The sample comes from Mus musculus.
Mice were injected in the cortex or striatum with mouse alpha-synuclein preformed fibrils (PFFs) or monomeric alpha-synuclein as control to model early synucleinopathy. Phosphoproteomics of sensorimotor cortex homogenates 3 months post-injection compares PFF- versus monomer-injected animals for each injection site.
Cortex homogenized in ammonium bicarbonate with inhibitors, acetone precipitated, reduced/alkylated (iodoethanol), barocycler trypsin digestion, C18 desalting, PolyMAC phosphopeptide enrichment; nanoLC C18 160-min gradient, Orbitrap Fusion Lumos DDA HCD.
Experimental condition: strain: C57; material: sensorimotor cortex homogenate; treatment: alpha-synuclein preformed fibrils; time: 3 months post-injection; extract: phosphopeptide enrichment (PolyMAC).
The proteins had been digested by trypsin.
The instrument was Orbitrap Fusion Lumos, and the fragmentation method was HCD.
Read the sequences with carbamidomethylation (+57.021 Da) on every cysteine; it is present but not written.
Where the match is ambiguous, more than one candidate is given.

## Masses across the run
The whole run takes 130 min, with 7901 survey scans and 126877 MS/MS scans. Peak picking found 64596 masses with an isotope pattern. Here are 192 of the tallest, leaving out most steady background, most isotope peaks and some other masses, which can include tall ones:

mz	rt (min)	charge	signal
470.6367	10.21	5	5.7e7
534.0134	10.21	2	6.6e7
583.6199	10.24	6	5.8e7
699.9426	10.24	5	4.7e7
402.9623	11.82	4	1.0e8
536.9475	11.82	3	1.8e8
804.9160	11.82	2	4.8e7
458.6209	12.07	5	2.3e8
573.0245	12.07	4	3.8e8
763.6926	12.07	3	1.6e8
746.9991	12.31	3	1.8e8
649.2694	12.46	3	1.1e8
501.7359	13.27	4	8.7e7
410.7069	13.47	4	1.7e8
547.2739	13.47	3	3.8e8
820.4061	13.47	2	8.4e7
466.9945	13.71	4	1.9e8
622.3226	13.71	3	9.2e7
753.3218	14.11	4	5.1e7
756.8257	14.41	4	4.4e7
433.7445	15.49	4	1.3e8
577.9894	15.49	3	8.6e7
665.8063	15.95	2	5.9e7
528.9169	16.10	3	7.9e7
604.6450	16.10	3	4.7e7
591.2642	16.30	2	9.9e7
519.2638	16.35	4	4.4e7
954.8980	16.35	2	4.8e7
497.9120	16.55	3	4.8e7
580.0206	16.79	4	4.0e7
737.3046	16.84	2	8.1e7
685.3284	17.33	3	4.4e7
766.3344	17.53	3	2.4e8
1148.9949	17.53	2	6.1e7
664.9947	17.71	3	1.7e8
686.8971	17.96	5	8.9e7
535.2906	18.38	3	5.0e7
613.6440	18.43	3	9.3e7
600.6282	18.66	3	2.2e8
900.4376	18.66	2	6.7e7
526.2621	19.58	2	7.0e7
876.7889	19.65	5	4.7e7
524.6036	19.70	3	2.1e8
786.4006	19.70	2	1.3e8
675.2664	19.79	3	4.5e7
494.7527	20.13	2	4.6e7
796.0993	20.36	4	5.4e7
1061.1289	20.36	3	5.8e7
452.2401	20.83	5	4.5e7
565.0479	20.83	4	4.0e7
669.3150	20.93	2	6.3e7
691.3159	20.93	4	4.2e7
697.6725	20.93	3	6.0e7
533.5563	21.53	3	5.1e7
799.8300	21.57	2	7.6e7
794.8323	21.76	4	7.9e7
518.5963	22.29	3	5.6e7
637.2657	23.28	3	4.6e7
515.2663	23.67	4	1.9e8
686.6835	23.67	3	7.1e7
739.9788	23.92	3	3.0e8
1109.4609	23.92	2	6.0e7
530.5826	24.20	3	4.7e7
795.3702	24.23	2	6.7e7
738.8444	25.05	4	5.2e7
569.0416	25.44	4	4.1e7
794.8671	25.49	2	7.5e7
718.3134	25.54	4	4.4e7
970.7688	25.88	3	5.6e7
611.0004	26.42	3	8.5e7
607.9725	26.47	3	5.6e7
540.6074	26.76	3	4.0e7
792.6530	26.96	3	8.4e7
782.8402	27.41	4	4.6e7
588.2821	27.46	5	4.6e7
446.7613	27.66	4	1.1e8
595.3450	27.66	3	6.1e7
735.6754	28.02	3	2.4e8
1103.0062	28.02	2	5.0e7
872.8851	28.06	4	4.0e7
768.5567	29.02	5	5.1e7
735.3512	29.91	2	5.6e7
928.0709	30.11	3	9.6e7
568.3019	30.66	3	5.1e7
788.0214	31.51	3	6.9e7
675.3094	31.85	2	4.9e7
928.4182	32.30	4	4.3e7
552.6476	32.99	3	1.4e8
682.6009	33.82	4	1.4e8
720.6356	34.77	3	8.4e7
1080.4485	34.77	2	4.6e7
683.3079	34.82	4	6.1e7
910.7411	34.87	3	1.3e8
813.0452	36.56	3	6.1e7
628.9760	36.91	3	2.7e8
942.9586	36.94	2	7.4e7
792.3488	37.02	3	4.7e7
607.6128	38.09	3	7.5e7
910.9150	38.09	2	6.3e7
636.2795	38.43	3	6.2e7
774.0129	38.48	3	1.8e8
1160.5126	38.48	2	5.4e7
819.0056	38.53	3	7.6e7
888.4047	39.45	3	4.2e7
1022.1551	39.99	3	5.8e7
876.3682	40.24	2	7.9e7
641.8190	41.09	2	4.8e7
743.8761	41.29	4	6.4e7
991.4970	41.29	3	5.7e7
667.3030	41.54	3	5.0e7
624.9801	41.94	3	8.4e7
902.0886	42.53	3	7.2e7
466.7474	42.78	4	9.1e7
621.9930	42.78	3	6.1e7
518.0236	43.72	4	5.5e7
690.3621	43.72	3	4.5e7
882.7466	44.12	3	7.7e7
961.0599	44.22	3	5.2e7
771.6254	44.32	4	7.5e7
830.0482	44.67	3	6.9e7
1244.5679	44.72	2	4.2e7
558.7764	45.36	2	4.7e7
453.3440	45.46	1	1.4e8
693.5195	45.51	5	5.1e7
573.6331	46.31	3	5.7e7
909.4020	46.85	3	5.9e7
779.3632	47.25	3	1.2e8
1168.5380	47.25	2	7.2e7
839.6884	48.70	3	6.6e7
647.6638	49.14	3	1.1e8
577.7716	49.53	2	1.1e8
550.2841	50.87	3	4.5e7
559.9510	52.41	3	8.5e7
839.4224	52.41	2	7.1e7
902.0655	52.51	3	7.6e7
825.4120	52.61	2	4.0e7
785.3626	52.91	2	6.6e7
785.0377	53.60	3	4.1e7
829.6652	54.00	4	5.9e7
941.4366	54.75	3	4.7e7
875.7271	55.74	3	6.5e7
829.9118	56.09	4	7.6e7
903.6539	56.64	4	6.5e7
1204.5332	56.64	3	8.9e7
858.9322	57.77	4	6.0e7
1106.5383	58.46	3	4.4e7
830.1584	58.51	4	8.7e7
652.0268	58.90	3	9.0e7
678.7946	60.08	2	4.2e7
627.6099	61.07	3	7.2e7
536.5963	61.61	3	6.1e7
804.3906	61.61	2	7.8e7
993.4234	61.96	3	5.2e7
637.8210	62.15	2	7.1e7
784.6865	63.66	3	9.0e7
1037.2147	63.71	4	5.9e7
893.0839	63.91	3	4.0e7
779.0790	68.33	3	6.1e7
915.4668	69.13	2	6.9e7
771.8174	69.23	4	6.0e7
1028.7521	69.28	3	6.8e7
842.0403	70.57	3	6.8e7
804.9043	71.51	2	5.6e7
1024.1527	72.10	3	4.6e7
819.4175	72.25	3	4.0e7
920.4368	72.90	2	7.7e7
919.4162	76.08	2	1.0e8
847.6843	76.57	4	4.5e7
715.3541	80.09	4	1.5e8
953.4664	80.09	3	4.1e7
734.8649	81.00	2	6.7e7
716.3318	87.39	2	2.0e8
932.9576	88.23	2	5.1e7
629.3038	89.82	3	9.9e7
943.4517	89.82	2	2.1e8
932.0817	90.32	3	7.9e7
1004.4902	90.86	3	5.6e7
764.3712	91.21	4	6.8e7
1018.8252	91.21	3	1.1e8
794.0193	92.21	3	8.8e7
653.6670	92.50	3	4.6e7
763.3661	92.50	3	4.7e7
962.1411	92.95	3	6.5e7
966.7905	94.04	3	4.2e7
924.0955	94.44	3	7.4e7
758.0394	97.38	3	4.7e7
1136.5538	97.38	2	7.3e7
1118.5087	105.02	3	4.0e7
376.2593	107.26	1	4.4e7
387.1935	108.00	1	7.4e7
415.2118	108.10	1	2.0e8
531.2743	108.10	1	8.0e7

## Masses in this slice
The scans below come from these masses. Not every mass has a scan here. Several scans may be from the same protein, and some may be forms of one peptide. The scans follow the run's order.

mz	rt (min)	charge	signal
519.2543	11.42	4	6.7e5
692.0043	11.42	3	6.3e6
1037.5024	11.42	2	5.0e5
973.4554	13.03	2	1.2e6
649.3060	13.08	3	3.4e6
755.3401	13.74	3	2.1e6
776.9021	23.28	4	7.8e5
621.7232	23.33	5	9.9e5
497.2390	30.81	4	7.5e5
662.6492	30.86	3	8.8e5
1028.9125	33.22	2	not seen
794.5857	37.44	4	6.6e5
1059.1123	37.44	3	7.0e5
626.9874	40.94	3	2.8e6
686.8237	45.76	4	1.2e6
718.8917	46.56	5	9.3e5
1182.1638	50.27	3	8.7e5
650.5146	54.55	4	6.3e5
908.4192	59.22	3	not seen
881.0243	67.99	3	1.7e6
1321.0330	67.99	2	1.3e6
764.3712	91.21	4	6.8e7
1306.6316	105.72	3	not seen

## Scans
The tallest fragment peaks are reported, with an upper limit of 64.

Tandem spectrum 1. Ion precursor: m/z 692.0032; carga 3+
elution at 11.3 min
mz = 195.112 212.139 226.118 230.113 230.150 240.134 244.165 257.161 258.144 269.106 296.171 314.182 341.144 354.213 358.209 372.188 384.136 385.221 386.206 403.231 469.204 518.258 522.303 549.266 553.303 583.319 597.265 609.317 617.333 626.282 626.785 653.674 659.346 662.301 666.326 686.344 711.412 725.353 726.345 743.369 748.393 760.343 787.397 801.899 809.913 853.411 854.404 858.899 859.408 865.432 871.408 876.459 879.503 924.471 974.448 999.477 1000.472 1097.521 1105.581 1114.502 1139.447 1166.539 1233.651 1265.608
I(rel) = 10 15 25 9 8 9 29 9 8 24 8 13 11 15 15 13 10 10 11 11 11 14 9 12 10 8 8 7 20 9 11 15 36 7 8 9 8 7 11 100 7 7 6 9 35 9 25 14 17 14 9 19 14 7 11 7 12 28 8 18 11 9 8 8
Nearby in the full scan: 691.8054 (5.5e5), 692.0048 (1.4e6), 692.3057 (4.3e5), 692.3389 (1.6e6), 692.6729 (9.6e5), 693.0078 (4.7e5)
What it could be:
- KTQPQKVS[+79.9663]PEQPQDQQK | very high, 99%
Protein: Protein piccolo (Pclo, Q9QYX7)
What each peak is: 743.369 y_6+, 659.346 parent-H3PO4+++, 809.913 y_14-H3PO4++, 1097.521 y_9+, 226.118 int QP, 854.404 y_7-NH3+, 617.333 b_11-H3PO4++, 859.408 y_14++ isotope, 358.209 b_3+, 212.139 b_2-H2O+, 354.213 int PQK, 879.503 b_8-H3PO4+, 518.258 y_4+, 858.899 y_14++, 372.188 y_6++, 549.266 y_9++, 1000.472 y_8+, 386.206 y_3-NH3+, 403.231 y_3+, 726.345 y_6-NH3+, 469.204 int QPQD, 341.144 int PQD, 553.303 b_10-H3PO4++, 385.221 y_3-H2O+, 1166.539 y_10-H3PO4+, 853.411 y_7-H2O+, 230.113 int TQ, 257.161 y_2-H2O+, 597.265 int PQDQQ, 230.150 b_2+, 1265.608 y_11-H3PO4+, 583.319 b_5+, 666.326 b_11++, 711.412 b_6+, 1233.651 b_11-H3PO4+, 258.144 y_2-NH3+, 924.471 y_16-H3PO4++, 725.353 y_6-H2O+, 787.397 b_14-H3PO4++
Further peaks fit a co-eluting peptide: MHDSHLSSDEPK, charge 2, m/z 691.80; its peaks: 244.165 y_2+, 269.106 b_2+, 384.136 b_3+, 662.301 y_6+, 999.477 y_9+, 1114.502 y_10+, 1139.447 b_10+

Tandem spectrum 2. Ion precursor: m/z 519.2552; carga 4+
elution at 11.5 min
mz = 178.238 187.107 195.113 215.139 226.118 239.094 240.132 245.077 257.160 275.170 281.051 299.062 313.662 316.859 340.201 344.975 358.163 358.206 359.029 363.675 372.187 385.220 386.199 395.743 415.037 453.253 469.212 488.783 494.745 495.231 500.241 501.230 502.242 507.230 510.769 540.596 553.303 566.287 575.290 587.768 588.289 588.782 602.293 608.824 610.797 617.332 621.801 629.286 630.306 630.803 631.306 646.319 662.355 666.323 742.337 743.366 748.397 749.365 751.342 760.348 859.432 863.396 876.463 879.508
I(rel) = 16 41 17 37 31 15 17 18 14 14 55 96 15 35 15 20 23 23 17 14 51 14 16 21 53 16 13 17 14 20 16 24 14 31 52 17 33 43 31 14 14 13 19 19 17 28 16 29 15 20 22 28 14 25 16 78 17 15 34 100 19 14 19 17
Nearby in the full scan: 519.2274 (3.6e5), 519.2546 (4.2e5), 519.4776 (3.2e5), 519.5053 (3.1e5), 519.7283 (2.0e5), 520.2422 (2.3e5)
Same neutral mass as scan 1, at another charge and at about the same time. Recurring here: scan 1's b_3+, b_11++, y_6+ and y_6++.
What it could be:
- KTQPQKVS[+79.9663]PEQPQDQQK | high, 95%
- KT[+79.9663]QPQKVSPEQPQDQQK | very low, 5%
Same sequence; the site is what is uncertain.
Protein: Protein piccolo (Pclo, Q9QYX7)
What each peak is (first sequence): 743.366 y_6+, 372.187 y_6++, 566.287 b_5-NH3+, 553.303 b_10-H3PO4++, 629.286 y_5-NH3+, 617.332 b_11-H3PO4++, 646.319 y_5+, 666.323 b_11++, 501.230 y_4-NH3+, 358.206 b_3+, 602.293 b_10++, 540.596 y_13+++, 488.783 b_9-H3PO4++, 879.508 b_8-H3PO4+, 386.199 y_3-NH3+, 500.241 y_4-H2O+, 340.201 b_3-H2O+, 363.675 y_6-NH3++, 385.220 y_3-H2O+, 275.170 y_2+, 257.160 y_2-H2O+

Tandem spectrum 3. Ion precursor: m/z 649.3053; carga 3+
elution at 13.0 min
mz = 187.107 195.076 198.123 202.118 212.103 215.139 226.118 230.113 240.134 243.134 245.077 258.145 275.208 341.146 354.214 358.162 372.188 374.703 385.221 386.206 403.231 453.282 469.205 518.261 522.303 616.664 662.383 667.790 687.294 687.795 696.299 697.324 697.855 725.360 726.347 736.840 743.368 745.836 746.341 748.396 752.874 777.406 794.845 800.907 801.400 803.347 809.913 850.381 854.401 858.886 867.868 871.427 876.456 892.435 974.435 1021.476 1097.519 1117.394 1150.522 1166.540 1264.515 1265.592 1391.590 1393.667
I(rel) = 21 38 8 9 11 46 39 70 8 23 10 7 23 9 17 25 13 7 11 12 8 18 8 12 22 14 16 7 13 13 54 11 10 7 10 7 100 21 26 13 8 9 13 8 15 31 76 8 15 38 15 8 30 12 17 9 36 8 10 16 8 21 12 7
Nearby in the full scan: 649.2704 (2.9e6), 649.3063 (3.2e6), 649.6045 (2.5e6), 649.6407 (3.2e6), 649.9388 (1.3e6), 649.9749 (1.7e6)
Compared with scan 1, the neutral mass is about 128.09 Da lighter. The peaks in common include that scan's y_3+, y_4+, y_6+, y_6++ and y_9+. Shifted by that mass: that scan's b_3+ to 230.113 (b_2+ here).
What it could be:
- TQPQKVS[+79.9663]PEQPQDQQK | very high, 99%
Protein: Protein piccolo (Pclo, Q9QYX7)
What each peak is: 743.368 y_6+, 809.913 y_14-H3PO4++, 230.113 b_2+, 226.118 int QP, 1097.519 y_9+, 746.341 y_12++, 453.282 int PQKV, 354.214 int PQK, 1166.540 y_10-H3PO4+, 854.401 y_7-NH3+, 372.188 y_6++, 518.261 y_4+, 386.206 y_3-NH3+, 212.103 b_2-H2O+, 385.221 y_3-H2O+, 726.347 y_6-NH3+, 202.118 y_3++, 341.146 int PQD, 403.231 y_3+, 850.381 y_14-NH3++, 198.123 int QP-CO, 871.427 y_7+, 1264.515 y_10+, 469.205 int QPQD, 725.360 y_6-H2O+, 258.145 y_2-NH3+

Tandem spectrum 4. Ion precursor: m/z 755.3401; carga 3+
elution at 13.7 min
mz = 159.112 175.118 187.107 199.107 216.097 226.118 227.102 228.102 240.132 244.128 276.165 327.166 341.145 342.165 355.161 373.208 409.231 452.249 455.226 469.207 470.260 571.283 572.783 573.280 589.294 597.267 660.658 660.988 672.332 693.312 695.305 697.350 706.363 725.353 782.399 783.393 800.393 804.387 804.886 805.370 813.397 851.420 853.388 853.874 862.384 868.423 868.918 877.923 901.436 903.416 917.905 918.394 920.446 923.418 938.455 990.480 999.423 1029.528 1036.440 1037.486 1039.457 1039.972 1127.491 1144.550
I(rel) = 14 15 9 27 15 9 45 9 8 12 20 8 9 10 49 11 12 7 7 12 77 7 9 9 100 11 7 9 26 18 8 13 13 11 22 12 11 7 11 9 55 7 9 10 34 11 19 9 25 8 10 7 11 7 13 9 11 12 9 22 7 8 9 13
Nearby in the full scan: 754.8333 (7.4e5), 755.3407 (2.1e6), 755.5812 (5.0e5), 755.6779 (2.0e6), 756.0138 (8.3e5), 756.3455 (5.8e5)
What it could be:
- VSPEQPQDQQKTQT[+79.9663]PSETR | high, 90%
Protein: Protein piccolo (Pclo, Q9QYX7)
What each peak is: 589.294 y_5+, 813.397 y_14-H3PO4++, 355.161 int PEQ, 862.384 y_14++, 672.332 y_6-H3PO4+, 901.436 y_8-H3PO4+, 276.165 y_2+, 693.312 y_17+++, 175.118 y_1+, 159.112 a_2+, 1029.528 y_9-H3PO4+, 800.393 y_7-H3PO4+, 725.353 int PQDQQK, 917.905 y_15-NH3++, 853.874 y_14-NH3++, 187.107 b_2+, 1127.491 y_9+, 990.480 y_17-H3PO4++, 341.145 int PQD, 1036.440 b_18-H2O++, 571.283 y_5-H2O+, 1039.457 y_17++

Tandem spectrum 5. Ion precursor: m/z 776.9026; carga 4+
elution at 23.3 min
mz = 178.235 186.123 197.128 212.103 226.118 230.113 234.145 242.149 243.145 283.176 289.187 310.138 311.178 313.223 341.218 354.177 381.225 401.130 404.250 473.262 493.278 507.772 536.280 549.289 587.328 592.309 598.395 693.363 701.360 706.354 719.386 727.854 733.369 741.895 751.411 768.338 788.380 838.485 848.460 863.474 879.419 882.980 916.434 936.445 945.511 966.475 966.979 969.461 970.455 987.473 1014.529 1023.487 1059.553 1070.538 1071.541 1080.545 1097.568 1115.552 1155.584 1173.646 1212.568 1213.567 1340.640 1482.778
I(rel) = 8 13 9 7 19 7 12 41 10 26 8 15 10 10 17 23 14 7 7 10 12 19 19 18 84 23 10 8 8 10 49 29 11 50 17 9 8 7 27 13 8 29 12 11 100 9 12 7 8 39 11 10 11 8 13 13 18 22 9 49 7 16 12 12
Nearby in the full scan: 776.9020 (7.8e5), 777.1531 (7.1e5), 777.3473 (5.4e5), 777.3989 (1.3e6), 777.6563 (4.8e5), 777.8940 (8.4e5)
What it could be:
- KQELDSSQAPQQPGKPPDPGRPPQHGLSK | high, 90%
Protein: Protein piccolo (Pclo, Q9QYX7)
What each peak is: 587.328 y_11++, 741.895 y_14++, 1173.646 y_11+, 987.473 b_9+, 882.980 y_17++, 283.176 int PGK, 592.309 int PGKPPD, 354.177 int PQQ, 310.138 int PPD, 863.474 y_8+, 1482.778 y_14+, 234.145 y_2+, 966.979 b_18++ isotope, 916.434 b_8+, 1340.640 b_12+, 1059.553 y_20++, 966.475 b_18++, 970.455 b_9-NH3+, 788.380 b_7+, 693.363 y_13++, 1212.568 b_11+, 404.250 y_4+, 969.461 b_9-H2O+

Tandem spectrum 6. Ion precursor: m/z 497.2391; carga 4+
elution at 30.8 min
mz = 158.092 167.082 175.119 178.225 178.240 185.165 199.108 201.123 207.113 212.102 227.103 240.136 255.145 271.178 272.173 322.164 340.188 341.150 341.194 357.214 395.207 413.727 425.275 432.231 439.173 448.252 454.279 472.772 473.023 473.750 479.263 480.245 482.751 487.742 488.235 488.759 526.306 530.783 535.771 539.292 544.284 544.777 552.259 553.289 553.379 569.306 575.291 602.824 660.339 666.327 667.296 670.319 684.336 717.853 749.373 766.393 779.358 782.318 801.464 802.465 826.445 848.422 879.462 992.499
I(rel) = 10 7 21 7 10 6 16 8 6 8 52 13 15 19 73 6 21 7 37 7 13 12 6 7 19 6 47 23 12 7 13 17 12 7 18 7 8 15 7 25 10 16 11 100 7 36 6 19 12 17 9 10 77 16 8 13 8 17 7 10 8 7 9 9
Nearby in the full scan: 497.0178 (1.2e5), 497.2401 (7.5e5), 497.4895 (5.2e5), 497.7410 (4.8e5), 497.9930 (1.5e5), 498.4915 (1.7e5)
What it could be:
- KEHKENPELVDDLS[+79.9663]PR | very high, 99%
Protein: Protein piccolo (Pclo, Q9QYX7)
What each peak is: 553.289 b_9++, 684.336 y_6-H3PO4+, 272.173 y_2+, 227.103 int PE, 454.279 y_4-H3PO4+, 341.194 y_3-H3PO4+, 569.306 y_5-H3PO4+, 340.188 int PEL, 175.119 y_1+, 439.173 y_3+, 602.824 b_10++, 488.235 b_8-NH3++, 782.318 y_6+, 199.108 int PE-CO, 544.777 b_9-NH3++, 717.853 b_12++, 255.145 y_2-NH3+, 395.207 b_3+, 240.136 b_2-H2O+, 766.393 b_6+, 660.339 b_11++, 552.259 y_4+, 544.284 b_9-H2O++, 158.092 y_1-NH3+, 487.742 b_8-H2O++, 341.150 int ENP, 432.231 b_7++

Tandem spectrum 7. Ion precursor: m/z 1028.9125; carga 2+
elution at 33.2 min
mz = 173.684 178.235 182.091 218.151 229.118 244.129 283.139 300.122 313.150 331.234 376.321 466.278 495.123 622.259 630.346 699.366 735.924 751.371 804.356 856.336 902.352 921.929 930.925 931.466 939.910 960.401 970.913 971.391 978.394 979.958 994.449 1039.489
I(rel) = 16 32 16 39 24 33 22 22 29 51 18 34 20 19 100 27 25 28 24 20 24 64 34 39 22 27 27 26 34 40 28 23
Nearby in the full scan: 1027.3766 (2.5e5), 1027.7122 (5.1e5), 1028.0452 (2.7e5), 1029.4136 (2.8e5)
What it could be:
- KDS[+79.9663]FSQESSPSS[+79.9663]PSDLAK | very low, 30%
- KDSFSQESS[+79.9663]PSS[+79.9663]PSDLAK | very low, 10%
- KDSFSQES[+79.9663]SPSS[+79.9663]PSDLAK | very low, 10%
- KDSFS[+79.9663]QESSPSS[+79.9663]PSDLAK | very low, 10%
Same sequence; the site is what is uncertain.
Protein: Protein piccolo (Pclo, Q9QYX7), if the peptide is right
What each peak is (first sequence): 630.346 y_6+, 331.234 y_3+, 218.151 y_2+, 244.129 b_2+, 313.150 b_3-H3PO4+, 699.366 y_7-H3PO4+, 804.356 b_7-H3PO4+

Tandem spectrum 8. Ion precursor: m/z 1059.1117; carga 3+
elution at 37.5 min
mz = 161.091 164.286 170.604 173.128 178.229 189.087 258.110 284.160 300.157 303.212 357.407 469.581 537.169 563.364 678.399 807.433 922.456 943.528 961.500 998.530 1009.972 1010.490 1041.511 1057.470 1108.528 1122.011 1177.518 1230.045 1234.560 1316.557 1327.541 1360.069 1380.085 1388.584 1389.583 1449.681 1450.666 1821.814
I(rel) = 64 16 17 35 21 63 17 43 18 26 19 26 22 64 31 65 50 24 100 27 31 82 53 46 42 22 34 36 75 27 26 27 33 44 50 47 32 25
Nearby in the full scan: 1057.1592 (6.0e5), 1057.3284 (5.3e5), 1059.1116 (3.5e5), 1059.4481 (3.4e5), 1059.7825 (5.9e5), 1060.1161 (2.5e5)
What it could be:
- TSIGSSSSEEYKQEDSQGS[+79.9663]GEDEDFIRK | high, 85%
Protein: Protein piccolo (Pclo, Q9QYX7)
What each peak is: 1234.560 y_11-H3PO4+, 807.433 y_6+, 563.364 y_4+, 161.091 a_2+, 189.087 b_2+, 922.456 y_7+, 1388.584 y_25-H3PO4++, 284.160 b_3-H2O+, 1108.528 y_9+, 678.399 y_5+, 1360.069 y_24-H3PO4++, 1316.557 y_23-H3PO4++, 303.212 y_2+, 258.110 int QE

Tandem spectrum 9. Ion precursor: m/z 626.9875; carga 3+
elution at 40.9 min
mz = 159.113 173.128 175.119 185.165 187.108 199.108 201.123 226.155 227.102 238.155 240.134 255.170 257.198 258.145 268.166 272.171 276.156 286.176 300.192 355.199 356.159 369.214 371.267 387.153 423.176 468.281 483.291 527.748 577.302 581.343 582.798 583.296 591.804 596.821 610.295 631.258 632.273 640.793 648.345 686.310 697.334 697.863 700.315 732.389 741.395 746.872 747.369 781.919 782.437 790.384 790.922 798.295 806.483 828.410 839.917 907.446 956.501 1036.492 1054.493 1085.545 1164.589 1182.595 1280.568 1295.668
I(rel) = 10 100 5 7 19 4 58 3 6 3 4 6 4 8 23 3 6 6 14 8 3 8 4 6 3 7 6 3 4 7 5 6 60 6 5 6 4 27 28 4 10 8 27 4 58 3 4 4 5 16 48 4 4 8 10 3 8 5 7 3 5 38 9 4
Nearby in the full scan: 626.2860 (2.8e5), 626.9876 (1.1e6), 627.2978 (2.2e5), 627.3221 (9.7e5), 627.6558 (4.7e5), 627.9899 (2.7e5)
What it could be:
- SLVSVLPEKKPS[+79.9663]EEEK | very high, 99%
Protein: Protein piccolo (Pclo, Q9QYX7)
What each peak is: 173.128 a_2+, 591.804 y_10-H3PO4++, 741.395 y_13-H3PO4++, 201.123 b_2+, 790.922 y_14-H3PO4++, 1182.595 y_10-H3PO4+, 648.345 y_11-H3PO4++, 700.315 y_6-H3PO4+, 640.793 y_10++, 268.166 int VSV-H2O, 187.108 int VS, 790.384 y_13++, 300.192 b_3+, 839.917 y_14++, 697.334 y_11++, 159.113 int VS-CO, 1280.568 y_10+, 258.145 y_2-H2O+, 355.199 int PEK, 828.410 y_7-H3PO4+, 956.501 y_8-H3PO4+, 369.214 b_4-H2O+, 468.281 b_5-H2O+, 581.343 b_11-NH3++, 1054.493 y_8+, 286.176 int VSV, 276.156 y_2+, 483.291 int PEKK, 227.102 int PE, 1295.668 y_11-H3PO4+, 199.108 int PE-CO, 257.198 int KK, 632.273 y_10-NH3++, 747.369 y_12++ isotope, 798.295 y_6+, 226.155 int KP, 527.748 y_8++, 1085.545 y_9-H3PO4+, 746.872 y_12++

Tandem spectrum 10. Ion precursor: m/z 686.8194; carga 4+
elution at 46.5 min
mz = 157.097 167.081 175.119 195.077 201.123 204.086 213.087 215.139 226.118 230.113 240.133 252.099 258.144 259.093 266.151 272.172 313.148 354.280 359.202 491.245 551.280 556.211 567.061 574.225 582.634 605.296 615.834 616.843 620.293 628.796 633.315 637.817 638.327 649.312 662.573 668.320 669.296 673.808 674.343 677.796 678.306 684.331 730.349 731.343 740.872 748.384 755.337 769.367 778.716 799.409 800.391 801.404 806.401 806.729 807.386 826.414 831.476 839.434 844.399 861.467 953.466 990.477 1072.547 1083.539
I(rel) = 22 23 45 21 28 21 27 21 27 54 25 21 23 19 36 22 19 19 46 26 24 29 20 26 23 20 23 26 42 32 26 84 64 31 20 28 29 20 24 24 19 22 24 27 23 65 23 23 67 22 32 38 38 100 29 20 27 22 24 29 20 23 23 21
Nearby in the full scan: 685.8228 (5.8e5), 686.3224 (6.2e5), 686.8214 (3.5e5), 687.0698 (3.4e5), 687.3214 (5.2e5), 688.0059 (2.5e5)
What it could be:
- TQT[+79.9663]PSETRDISISEEEIKESQEK | low, 60%
- TQTPSETRDIS[+79.9663]ISEEEIKESQEK | very low, 10%
- TQTPS[+79.9663]ETRDISISEEEIKESQEK | very low, 10%
Same sequence; the site is what is uncertain.
Protein: Protein piccolo (Pclo, Q9QYX7)
What each peak is (first sequence): 778.716 y_20+++, 748.384 y_6+, 230.113 b_2+, 620.293 y_5+, 861.467 y_7+, 668.320 y_11++, 213.087 b_2-NH3+, 491.245 y_4+, 551.280 y_9-H2O++, 674.343 y_17+++, 258.144 y_2-H2O+, 313.148 b_3-H3PO4+

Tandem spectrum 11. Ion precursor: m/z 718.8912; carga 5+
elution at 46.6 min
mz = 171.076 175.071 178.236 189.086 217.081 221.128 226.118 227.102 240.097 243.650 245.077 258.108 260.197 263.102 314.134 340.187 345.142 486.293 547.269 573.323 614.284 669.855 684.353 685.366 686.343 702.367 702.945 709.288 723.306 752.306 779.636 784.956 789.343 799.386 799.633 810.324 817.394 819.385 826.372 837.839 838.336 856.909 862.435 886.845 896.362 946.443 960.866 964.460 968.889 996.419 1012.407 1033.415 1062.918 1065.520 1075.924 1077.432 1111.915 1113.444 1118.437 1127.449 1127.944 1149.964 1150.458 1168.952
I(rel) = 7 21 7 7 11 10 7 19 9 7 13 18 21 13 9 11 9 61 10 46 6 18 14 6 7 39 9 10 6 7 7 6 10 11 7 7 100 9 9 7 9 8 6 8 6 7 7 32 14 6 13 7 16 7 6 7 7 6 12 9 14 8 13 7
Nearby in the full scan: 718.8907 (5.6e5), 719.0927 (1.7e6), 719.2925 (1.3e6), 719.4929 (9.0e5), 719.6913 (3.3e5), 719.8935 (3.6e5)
What it could be:
- SSTSFDDDAGRRHS[+79.9663]WHDEDDETFDESPELK | very low, 35%
- SSTS[+79.9663]FDDDAGRRHSWHDEDDETFDESPELK | very low, 25%
- SST[+79.9663]SFDDDAGRRHSWHDEDDETFDESPELK | very low, 20%
Same sequence; the site is what is uncertain.
Protein: Protein piccolo (Pclo, Q9QYX7)
What each peak is (first sequence): 817.394 y_7+, 486.293 y_4+, 573.323 y_5+, 702.367 y_6+, 964.460 y_8+, 175.071 b_2+, 260.197 y_2+, 227.102 int PE, 258.108 b_3-H2O+, 684.353 y_6-H2O+, 1150.458 b_20-H3PO4++ isotope, 245.077 int DE, 263.102 int FD, 799.386 y_7-H2O+, 340.187 int PEL, 217.081 int ES, 314.134 int ESP, 345.142 b_4-H2O+, 1149.964 b_20-H3PO4++, 171.076 int ST-H2O, 946.443 y_8-H2O+, 1065.520 y_9+, 799.633 b_20+++, 243.650 y_4++, 189.086 int ST, 996.419 y_16++

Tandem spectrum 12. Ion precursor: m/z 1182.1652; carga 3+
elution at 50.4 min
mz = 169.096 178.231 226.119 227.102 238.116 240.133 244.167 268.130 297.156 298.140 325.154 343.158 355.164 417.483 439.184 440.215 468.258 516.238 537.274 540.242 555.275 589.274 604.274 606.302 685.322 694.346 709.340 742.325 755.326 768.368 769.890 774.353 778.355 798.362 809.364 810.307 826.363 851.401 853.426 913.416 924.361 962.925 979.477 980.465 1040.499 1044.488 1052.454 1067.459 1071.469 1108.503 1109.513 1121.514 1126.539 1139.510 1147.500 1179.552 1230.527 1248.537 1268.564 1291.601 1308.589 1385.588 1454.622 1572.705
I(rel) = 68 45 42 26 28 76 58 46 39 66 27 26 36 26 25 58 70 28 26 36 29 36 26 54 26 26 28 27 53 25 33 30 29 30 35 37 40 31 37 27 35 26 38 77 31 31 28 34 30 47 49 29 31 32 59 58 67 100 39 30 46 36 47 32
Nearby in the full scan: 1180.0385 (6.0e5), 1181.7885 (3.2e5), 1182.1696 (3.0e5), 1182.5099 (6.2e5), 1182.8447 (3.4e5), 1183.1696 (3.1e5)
What it could be:
- GEGSSSLHASSFTPGTSPTSVSSLDEDSDSS[+79.9663]PSHK | moderate, 75%
- GEGSSSLHASSFTPGTSPTSVSSLDEDS[+79.9663]DSSPSHK | very low, 5%
Same sequence; the site is what is uncertain.
Protein: Protein piccolo (Pclo, Q9QYX7), if the peptide is right
What each peak is (first sequence): 1248.537 b_13+, 468.258 y_4+, 1230.527 b_13-H2O+, 1147.500 b_12+, 440.215 int PGTSP, 755.326 b_8+, 226.119 y_4-NH3++, 826.363 b_9+, 1385.588 y_13-H3PO4+, 924.361 y_8+, 1572.705 b_17-H2O+, 913.416 b_10+, 343.158 int PGTS, 537.274 y_5-H3PO4+

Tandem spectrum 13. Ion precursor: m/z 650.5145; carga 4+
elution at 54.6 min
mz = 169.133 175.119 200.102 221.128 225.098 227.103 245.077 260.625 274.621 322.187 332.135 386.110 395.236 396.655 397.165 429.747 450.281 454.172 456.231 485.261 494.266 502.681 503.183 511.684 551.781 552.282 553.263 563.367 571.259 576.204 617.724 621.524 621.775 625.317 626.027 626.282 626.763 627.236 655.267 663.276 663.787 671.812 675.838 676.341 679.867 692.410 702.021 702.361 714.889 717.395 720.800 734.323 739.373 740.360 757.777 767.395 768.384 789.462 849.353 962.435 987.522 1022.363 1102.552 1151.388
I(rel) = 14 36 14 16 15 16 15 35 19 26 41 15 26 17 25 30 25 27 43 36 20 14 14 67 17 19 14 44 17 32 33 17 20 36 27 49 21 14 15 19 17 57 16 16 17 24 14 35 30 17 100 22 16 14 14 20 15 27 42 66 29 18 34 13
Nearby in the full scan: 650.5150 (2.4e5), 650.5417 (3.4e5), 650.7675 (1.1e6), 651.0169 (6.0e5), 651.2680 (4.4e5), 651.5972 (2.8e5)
What it could be:
- HSWHDEDDETFDES[+79.9663]PELKFR | very high, 99%
Protein: Protein piccolo (Pclo, Q9QYX7)
What each peak is: 511.684 b_8++, 626.282 parent-H3PO4++++ isotope, 563.367 y_4+, 332.135 b_5++, 625.317 y_10-H3PO4++, 175.119 y_1+, 1102.552 y_9-H3PO4+, 617.724 b_10-H2O++, 576.204 b_9++, 429.747 y_7-H3PO4++, 987.522 y_8-H3PO4+, 789.462 y_6+, 454.172 b_7++, 626.027 parent-H3PO4++++, 322.187 y_2+, 395.236 y_6++, 450.281 y_3+, 692.410 y_5+, 494.266 y_8-H3PO4++, 274.621 b_4++, 552.282 y_9-H3PO4++ isotope, 1022.363 b_8+, 396.655 b_6++, 551.781 y_9-H3PO4++, 676.341 y_11-H3PO4++ isotope, 227.103 int PE, 675.838 y_11-H3PO4++, 225.098 b_2+, 245.077 int DE, 757.777 b_12++, 503.183 b_8-H2O++ isotope, 740.360 y_12-H3PO4++, 502.681 b_8-H2O++

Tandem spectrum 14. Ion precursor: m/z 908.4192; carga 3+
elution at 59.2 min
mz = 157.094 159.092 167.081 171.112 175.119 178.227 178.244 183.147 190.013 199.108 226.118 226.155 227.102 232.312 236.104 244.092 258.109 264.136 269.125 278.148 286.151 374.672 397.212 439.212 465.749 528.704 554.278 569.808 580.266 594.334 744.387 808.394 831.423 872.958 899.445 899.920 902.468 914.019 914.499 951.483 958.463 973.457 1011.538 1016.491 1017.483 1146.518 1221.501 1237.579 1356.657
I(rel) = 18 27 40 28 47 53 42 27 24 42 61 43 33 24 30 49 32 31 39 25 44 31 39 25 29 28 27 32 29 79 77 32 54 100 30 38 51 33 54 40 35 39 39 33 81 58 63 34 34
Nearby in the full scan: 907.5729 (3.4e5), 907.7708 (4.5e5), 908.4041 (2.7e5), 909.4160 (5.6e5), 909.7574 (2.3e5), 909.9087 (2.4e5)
What it could be:
- ERPKT[+79.9663]PPSNLS[+79.9663]PIEDASPTEELR | moderate, 65%
- ERPKTPPS[+79.9663]NLS[+79.9663]PIEDASPTEELR | very low, 15%
- ERPKT[+79.9663]PPS[+79.9663]NLSPIEDASPTEELR | very low, 10%
Same sequence; the site is what is uncertain.
Protein: Protein piccolo (Pclo, Q9QYX7)
What each peak is (first sequence): 1017.483 y_9+, 594.334 b_5-H3PO4+, 744.387 y_6+, 1146.518 y_10+, 831.423 y_7+, 902.468 y_8+, 175.119 y_1+, 286.151 b_2+, 269.125 b_2-NH3+, 973.457 b_8+, 1356.657 y_12+

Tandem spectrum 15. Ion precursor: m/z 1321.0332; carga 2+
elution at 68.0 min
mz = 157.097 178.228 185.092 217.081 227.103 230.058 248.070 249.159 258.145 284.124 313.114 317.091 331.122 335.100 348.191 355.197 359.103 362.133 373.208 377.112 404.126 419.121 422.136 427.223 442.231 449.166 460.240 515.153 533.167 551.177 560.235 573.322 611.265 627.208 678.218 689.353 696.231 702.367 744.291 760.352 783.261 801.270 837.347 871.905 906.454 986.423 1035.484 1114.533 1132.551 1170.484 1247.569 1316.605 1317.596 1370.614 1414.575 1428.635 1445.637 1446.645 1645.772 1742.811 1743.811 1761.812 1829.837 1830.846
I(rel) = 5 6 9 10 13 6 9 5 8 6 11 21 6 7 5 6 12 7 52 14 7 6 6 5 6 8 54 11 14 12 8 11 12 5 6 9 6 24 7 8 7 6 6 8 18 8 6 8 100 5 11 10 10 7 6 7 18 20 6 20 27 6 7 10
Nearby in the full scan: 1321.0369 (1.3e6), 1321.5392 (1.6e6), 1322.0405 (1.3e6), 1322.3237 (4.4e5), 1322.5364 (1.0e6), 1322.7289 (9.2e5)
What it could be:
- SSCSEYSPSIES[+79.9663]DPEGFEISPEK | very high, 99%
Protein: Protein piccolo (Pclo, Q9QYX7)
What each peak is: 1132.551 y_10+, 460.240 y_4+, 373.208 y_3+, 1743.811 y_16-H3PO4+ isotope, 702.367 y_6+, 317.091 b_3-H2O+, 1446.645 y_13-H3PO4+ isotope, 1742.811 y_16-H3PO4+, 1445.637 y_13-H3PO4+, 906.454 y_8+, 533.167 b_5-H2O+, 377.112 int CSE, 227.103 int PE, 359.103 int CSE-H2O, 551.177 b_5+, 573.322 y_5+, 1247.569 y_11+, 1316.605 y_12-H3PO4+, 217.081 int SE, 1830.846 y_17-H3PO4+ isotope, 248.070 int SC, 185.092 int SP, 871.905 y_16-H3PO4++, 1114.533 y_10-H2O+, 560.235 int PEGFE, 258.145 y_2-H2O+, 783.261 b_7-H2O+, 404.126 b_4-H2O+, 335.100 b_3+, 1829.837 y_17-H3PO4+, 422.136 b_4+, 1645.772 y_15-H3PO4+, 355.197 y_3-H2O+, 801.270 b_7+, 696.231 b_6-H2O+, 284.124 int PEG, 442.231 y_4-H2O+, 1414.575 y_12+, 230.058 int SC-H2O, 157.097 int SP-CO

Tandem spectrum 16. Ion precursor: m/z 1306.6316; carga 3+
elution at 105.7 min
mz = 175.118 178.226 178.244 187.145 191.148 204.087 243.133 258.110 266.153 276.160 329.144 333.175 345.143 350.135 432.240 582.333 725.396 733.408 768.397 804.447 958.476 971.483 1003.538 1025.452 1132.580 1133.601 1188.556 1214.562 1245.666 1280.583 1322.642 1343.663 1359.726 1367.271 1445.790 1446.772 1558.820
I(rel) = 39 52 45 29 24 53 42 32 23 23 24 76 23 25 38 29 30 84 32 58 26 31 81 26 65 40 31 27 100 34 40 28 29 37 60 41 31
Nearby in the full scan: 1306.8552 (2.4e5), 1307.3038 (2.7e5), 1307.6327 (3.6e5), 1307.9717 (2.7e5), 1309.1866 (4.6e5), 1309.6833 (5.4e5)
What it could be:
- DSFSQESS[+79.9663]PSSPSDLAKLESTVLSILEAQASTLVGEK | very low, 25%
- DSFSQESSPSS[+79.9663]PSDLAKLESTVLSILEAQASTLVGEK | very low, 25%
- DSFSQES[+79.9663]SPSSPSDLAKLESTVLSILEAQASTLVGEK | very low, 10%
- DSFSQESSPS[+79.9663]SPSDLAKLESTVLSILEAQASTLVGEK | very low, 10%
Same sequence; the site is what is uncertain.
Protein: Protein piccolo (Pclo, Q9QYX7), if the peptide is right
What each peak is (first sequence): 1245.666 y_12+, 733.408 y_7+, 1003.538 y_10+, 333.175 y_3+, 1132.580 y_11+, 1445.790 y_14+, 804.447 y_8+, 243.133 int LE, 432.240 y_4+, 1280.583 b_24++, 258.110 int QE, 350.135 b_3+, 329.144 int EAQ, 345.143 int SQE, 276.160 y_2+

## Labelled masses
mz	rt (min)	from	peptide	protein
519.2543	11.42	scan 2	KTQPQKVS[+79.9663]PEQPQDQQK (site uncertain)	Pclo
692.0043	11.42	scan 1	KTQPQKVS[+79.9663]PEQPQDQQK	Pclo
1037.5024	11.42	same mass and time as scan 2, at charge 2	KTQPQKVS[+79.9663]PEQPQDQQK (site uncertain)	Pclo
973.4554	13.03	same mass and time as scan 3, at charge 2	TQPQKVS[+79.9663]PEQPQDQQK	Pclo
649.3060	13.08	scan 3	TQPQKVS[+79.9663]PEQPQDQQK	Pclo
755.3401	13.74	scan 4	VSPEQPQDQQKTQT[+79.9663]PSETR	Pclo
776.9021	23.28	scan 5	KQELDSSQAPQQPGKPPDPGRPPQHGLSK	Pclo
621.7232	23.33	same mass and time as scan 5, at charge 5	KQELDSSQAPQQPGKPPDPGRPPQHGLSK	Pclo
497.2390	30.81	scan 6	KEHKENPELVDDLS[+79.9663]PR	Pclo
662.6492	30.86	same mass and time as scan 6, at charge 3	KEHKENPELVDDLS[+79.9663]PR	Pclo
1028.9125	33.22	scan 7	KDS[+79.9663]FSQESSPSS[+79.9663]PSDLAK (only a guess)	Pclo, if the peptide is right
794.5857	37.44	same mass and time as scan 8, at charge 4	TSIGSSSSEEYKQEDSQGS[+79.9663]GEDEDFIRK	Pclo
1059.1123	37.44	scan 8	TSIGSSSSEEYKQEDSQGS[+79.9663]GEDEDFIRK	Pclo
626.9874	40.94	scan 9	SLVSVLPEKKPS[+79.9663]EEEK	Pclo
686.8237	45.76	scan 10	TQT[+79.9663]PSETRDISISEEEIKESQEK (site uncertain)	Pclo
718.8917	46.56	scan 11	SSTSFDDDAGRRHS[+79.9663]WHDEDDETFDESPELK (site uncertain)	Pclo
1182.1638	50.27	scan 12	GEGSSSLHASSFTPGTSPTSVSSLDEDSDSS[+79.9663]PSHK (uncertain)	Pclo, if the peptide is right
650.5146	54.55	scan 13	HSWHDEDDETFDES[+79.9663]PELKFR	Pclo
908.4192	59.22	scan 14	ERPKT[+79.9663]PPSNLS[+79.9663]PIEDASPTEELR (site uncertain)	Pclo
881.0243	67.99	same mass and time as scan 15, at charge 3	SSCSEYSPSIES[+79.9663]DPEGFEISPEK	Pclo
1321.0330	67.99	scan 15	SSCSEYSPSIES[+79.9663]DPEGFEISPEK	Pclo
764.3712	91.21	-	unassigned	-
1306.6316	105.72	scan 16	DSFSQESS[+79.9663]PSSPSDLAKLESTVLSILEAQASTLVGEK (only a guess)	Pclo, if the peptide is right

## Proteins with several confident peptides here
- Scans 1, 2, 3, 4, 5, 6, 8, 9, 10, 11, 13, 14 and 15: 12 peptides of Protein piccolo (Pclo, Q9QYX7). These scans cover residues 81-109, 1138-1153, 1371-1410, 1426-1441, 1466-1493, 1550-1581, 1756-1778 and 1789-1811 of its 5068 residues. Scans 7, 12 and 16 may belong here too.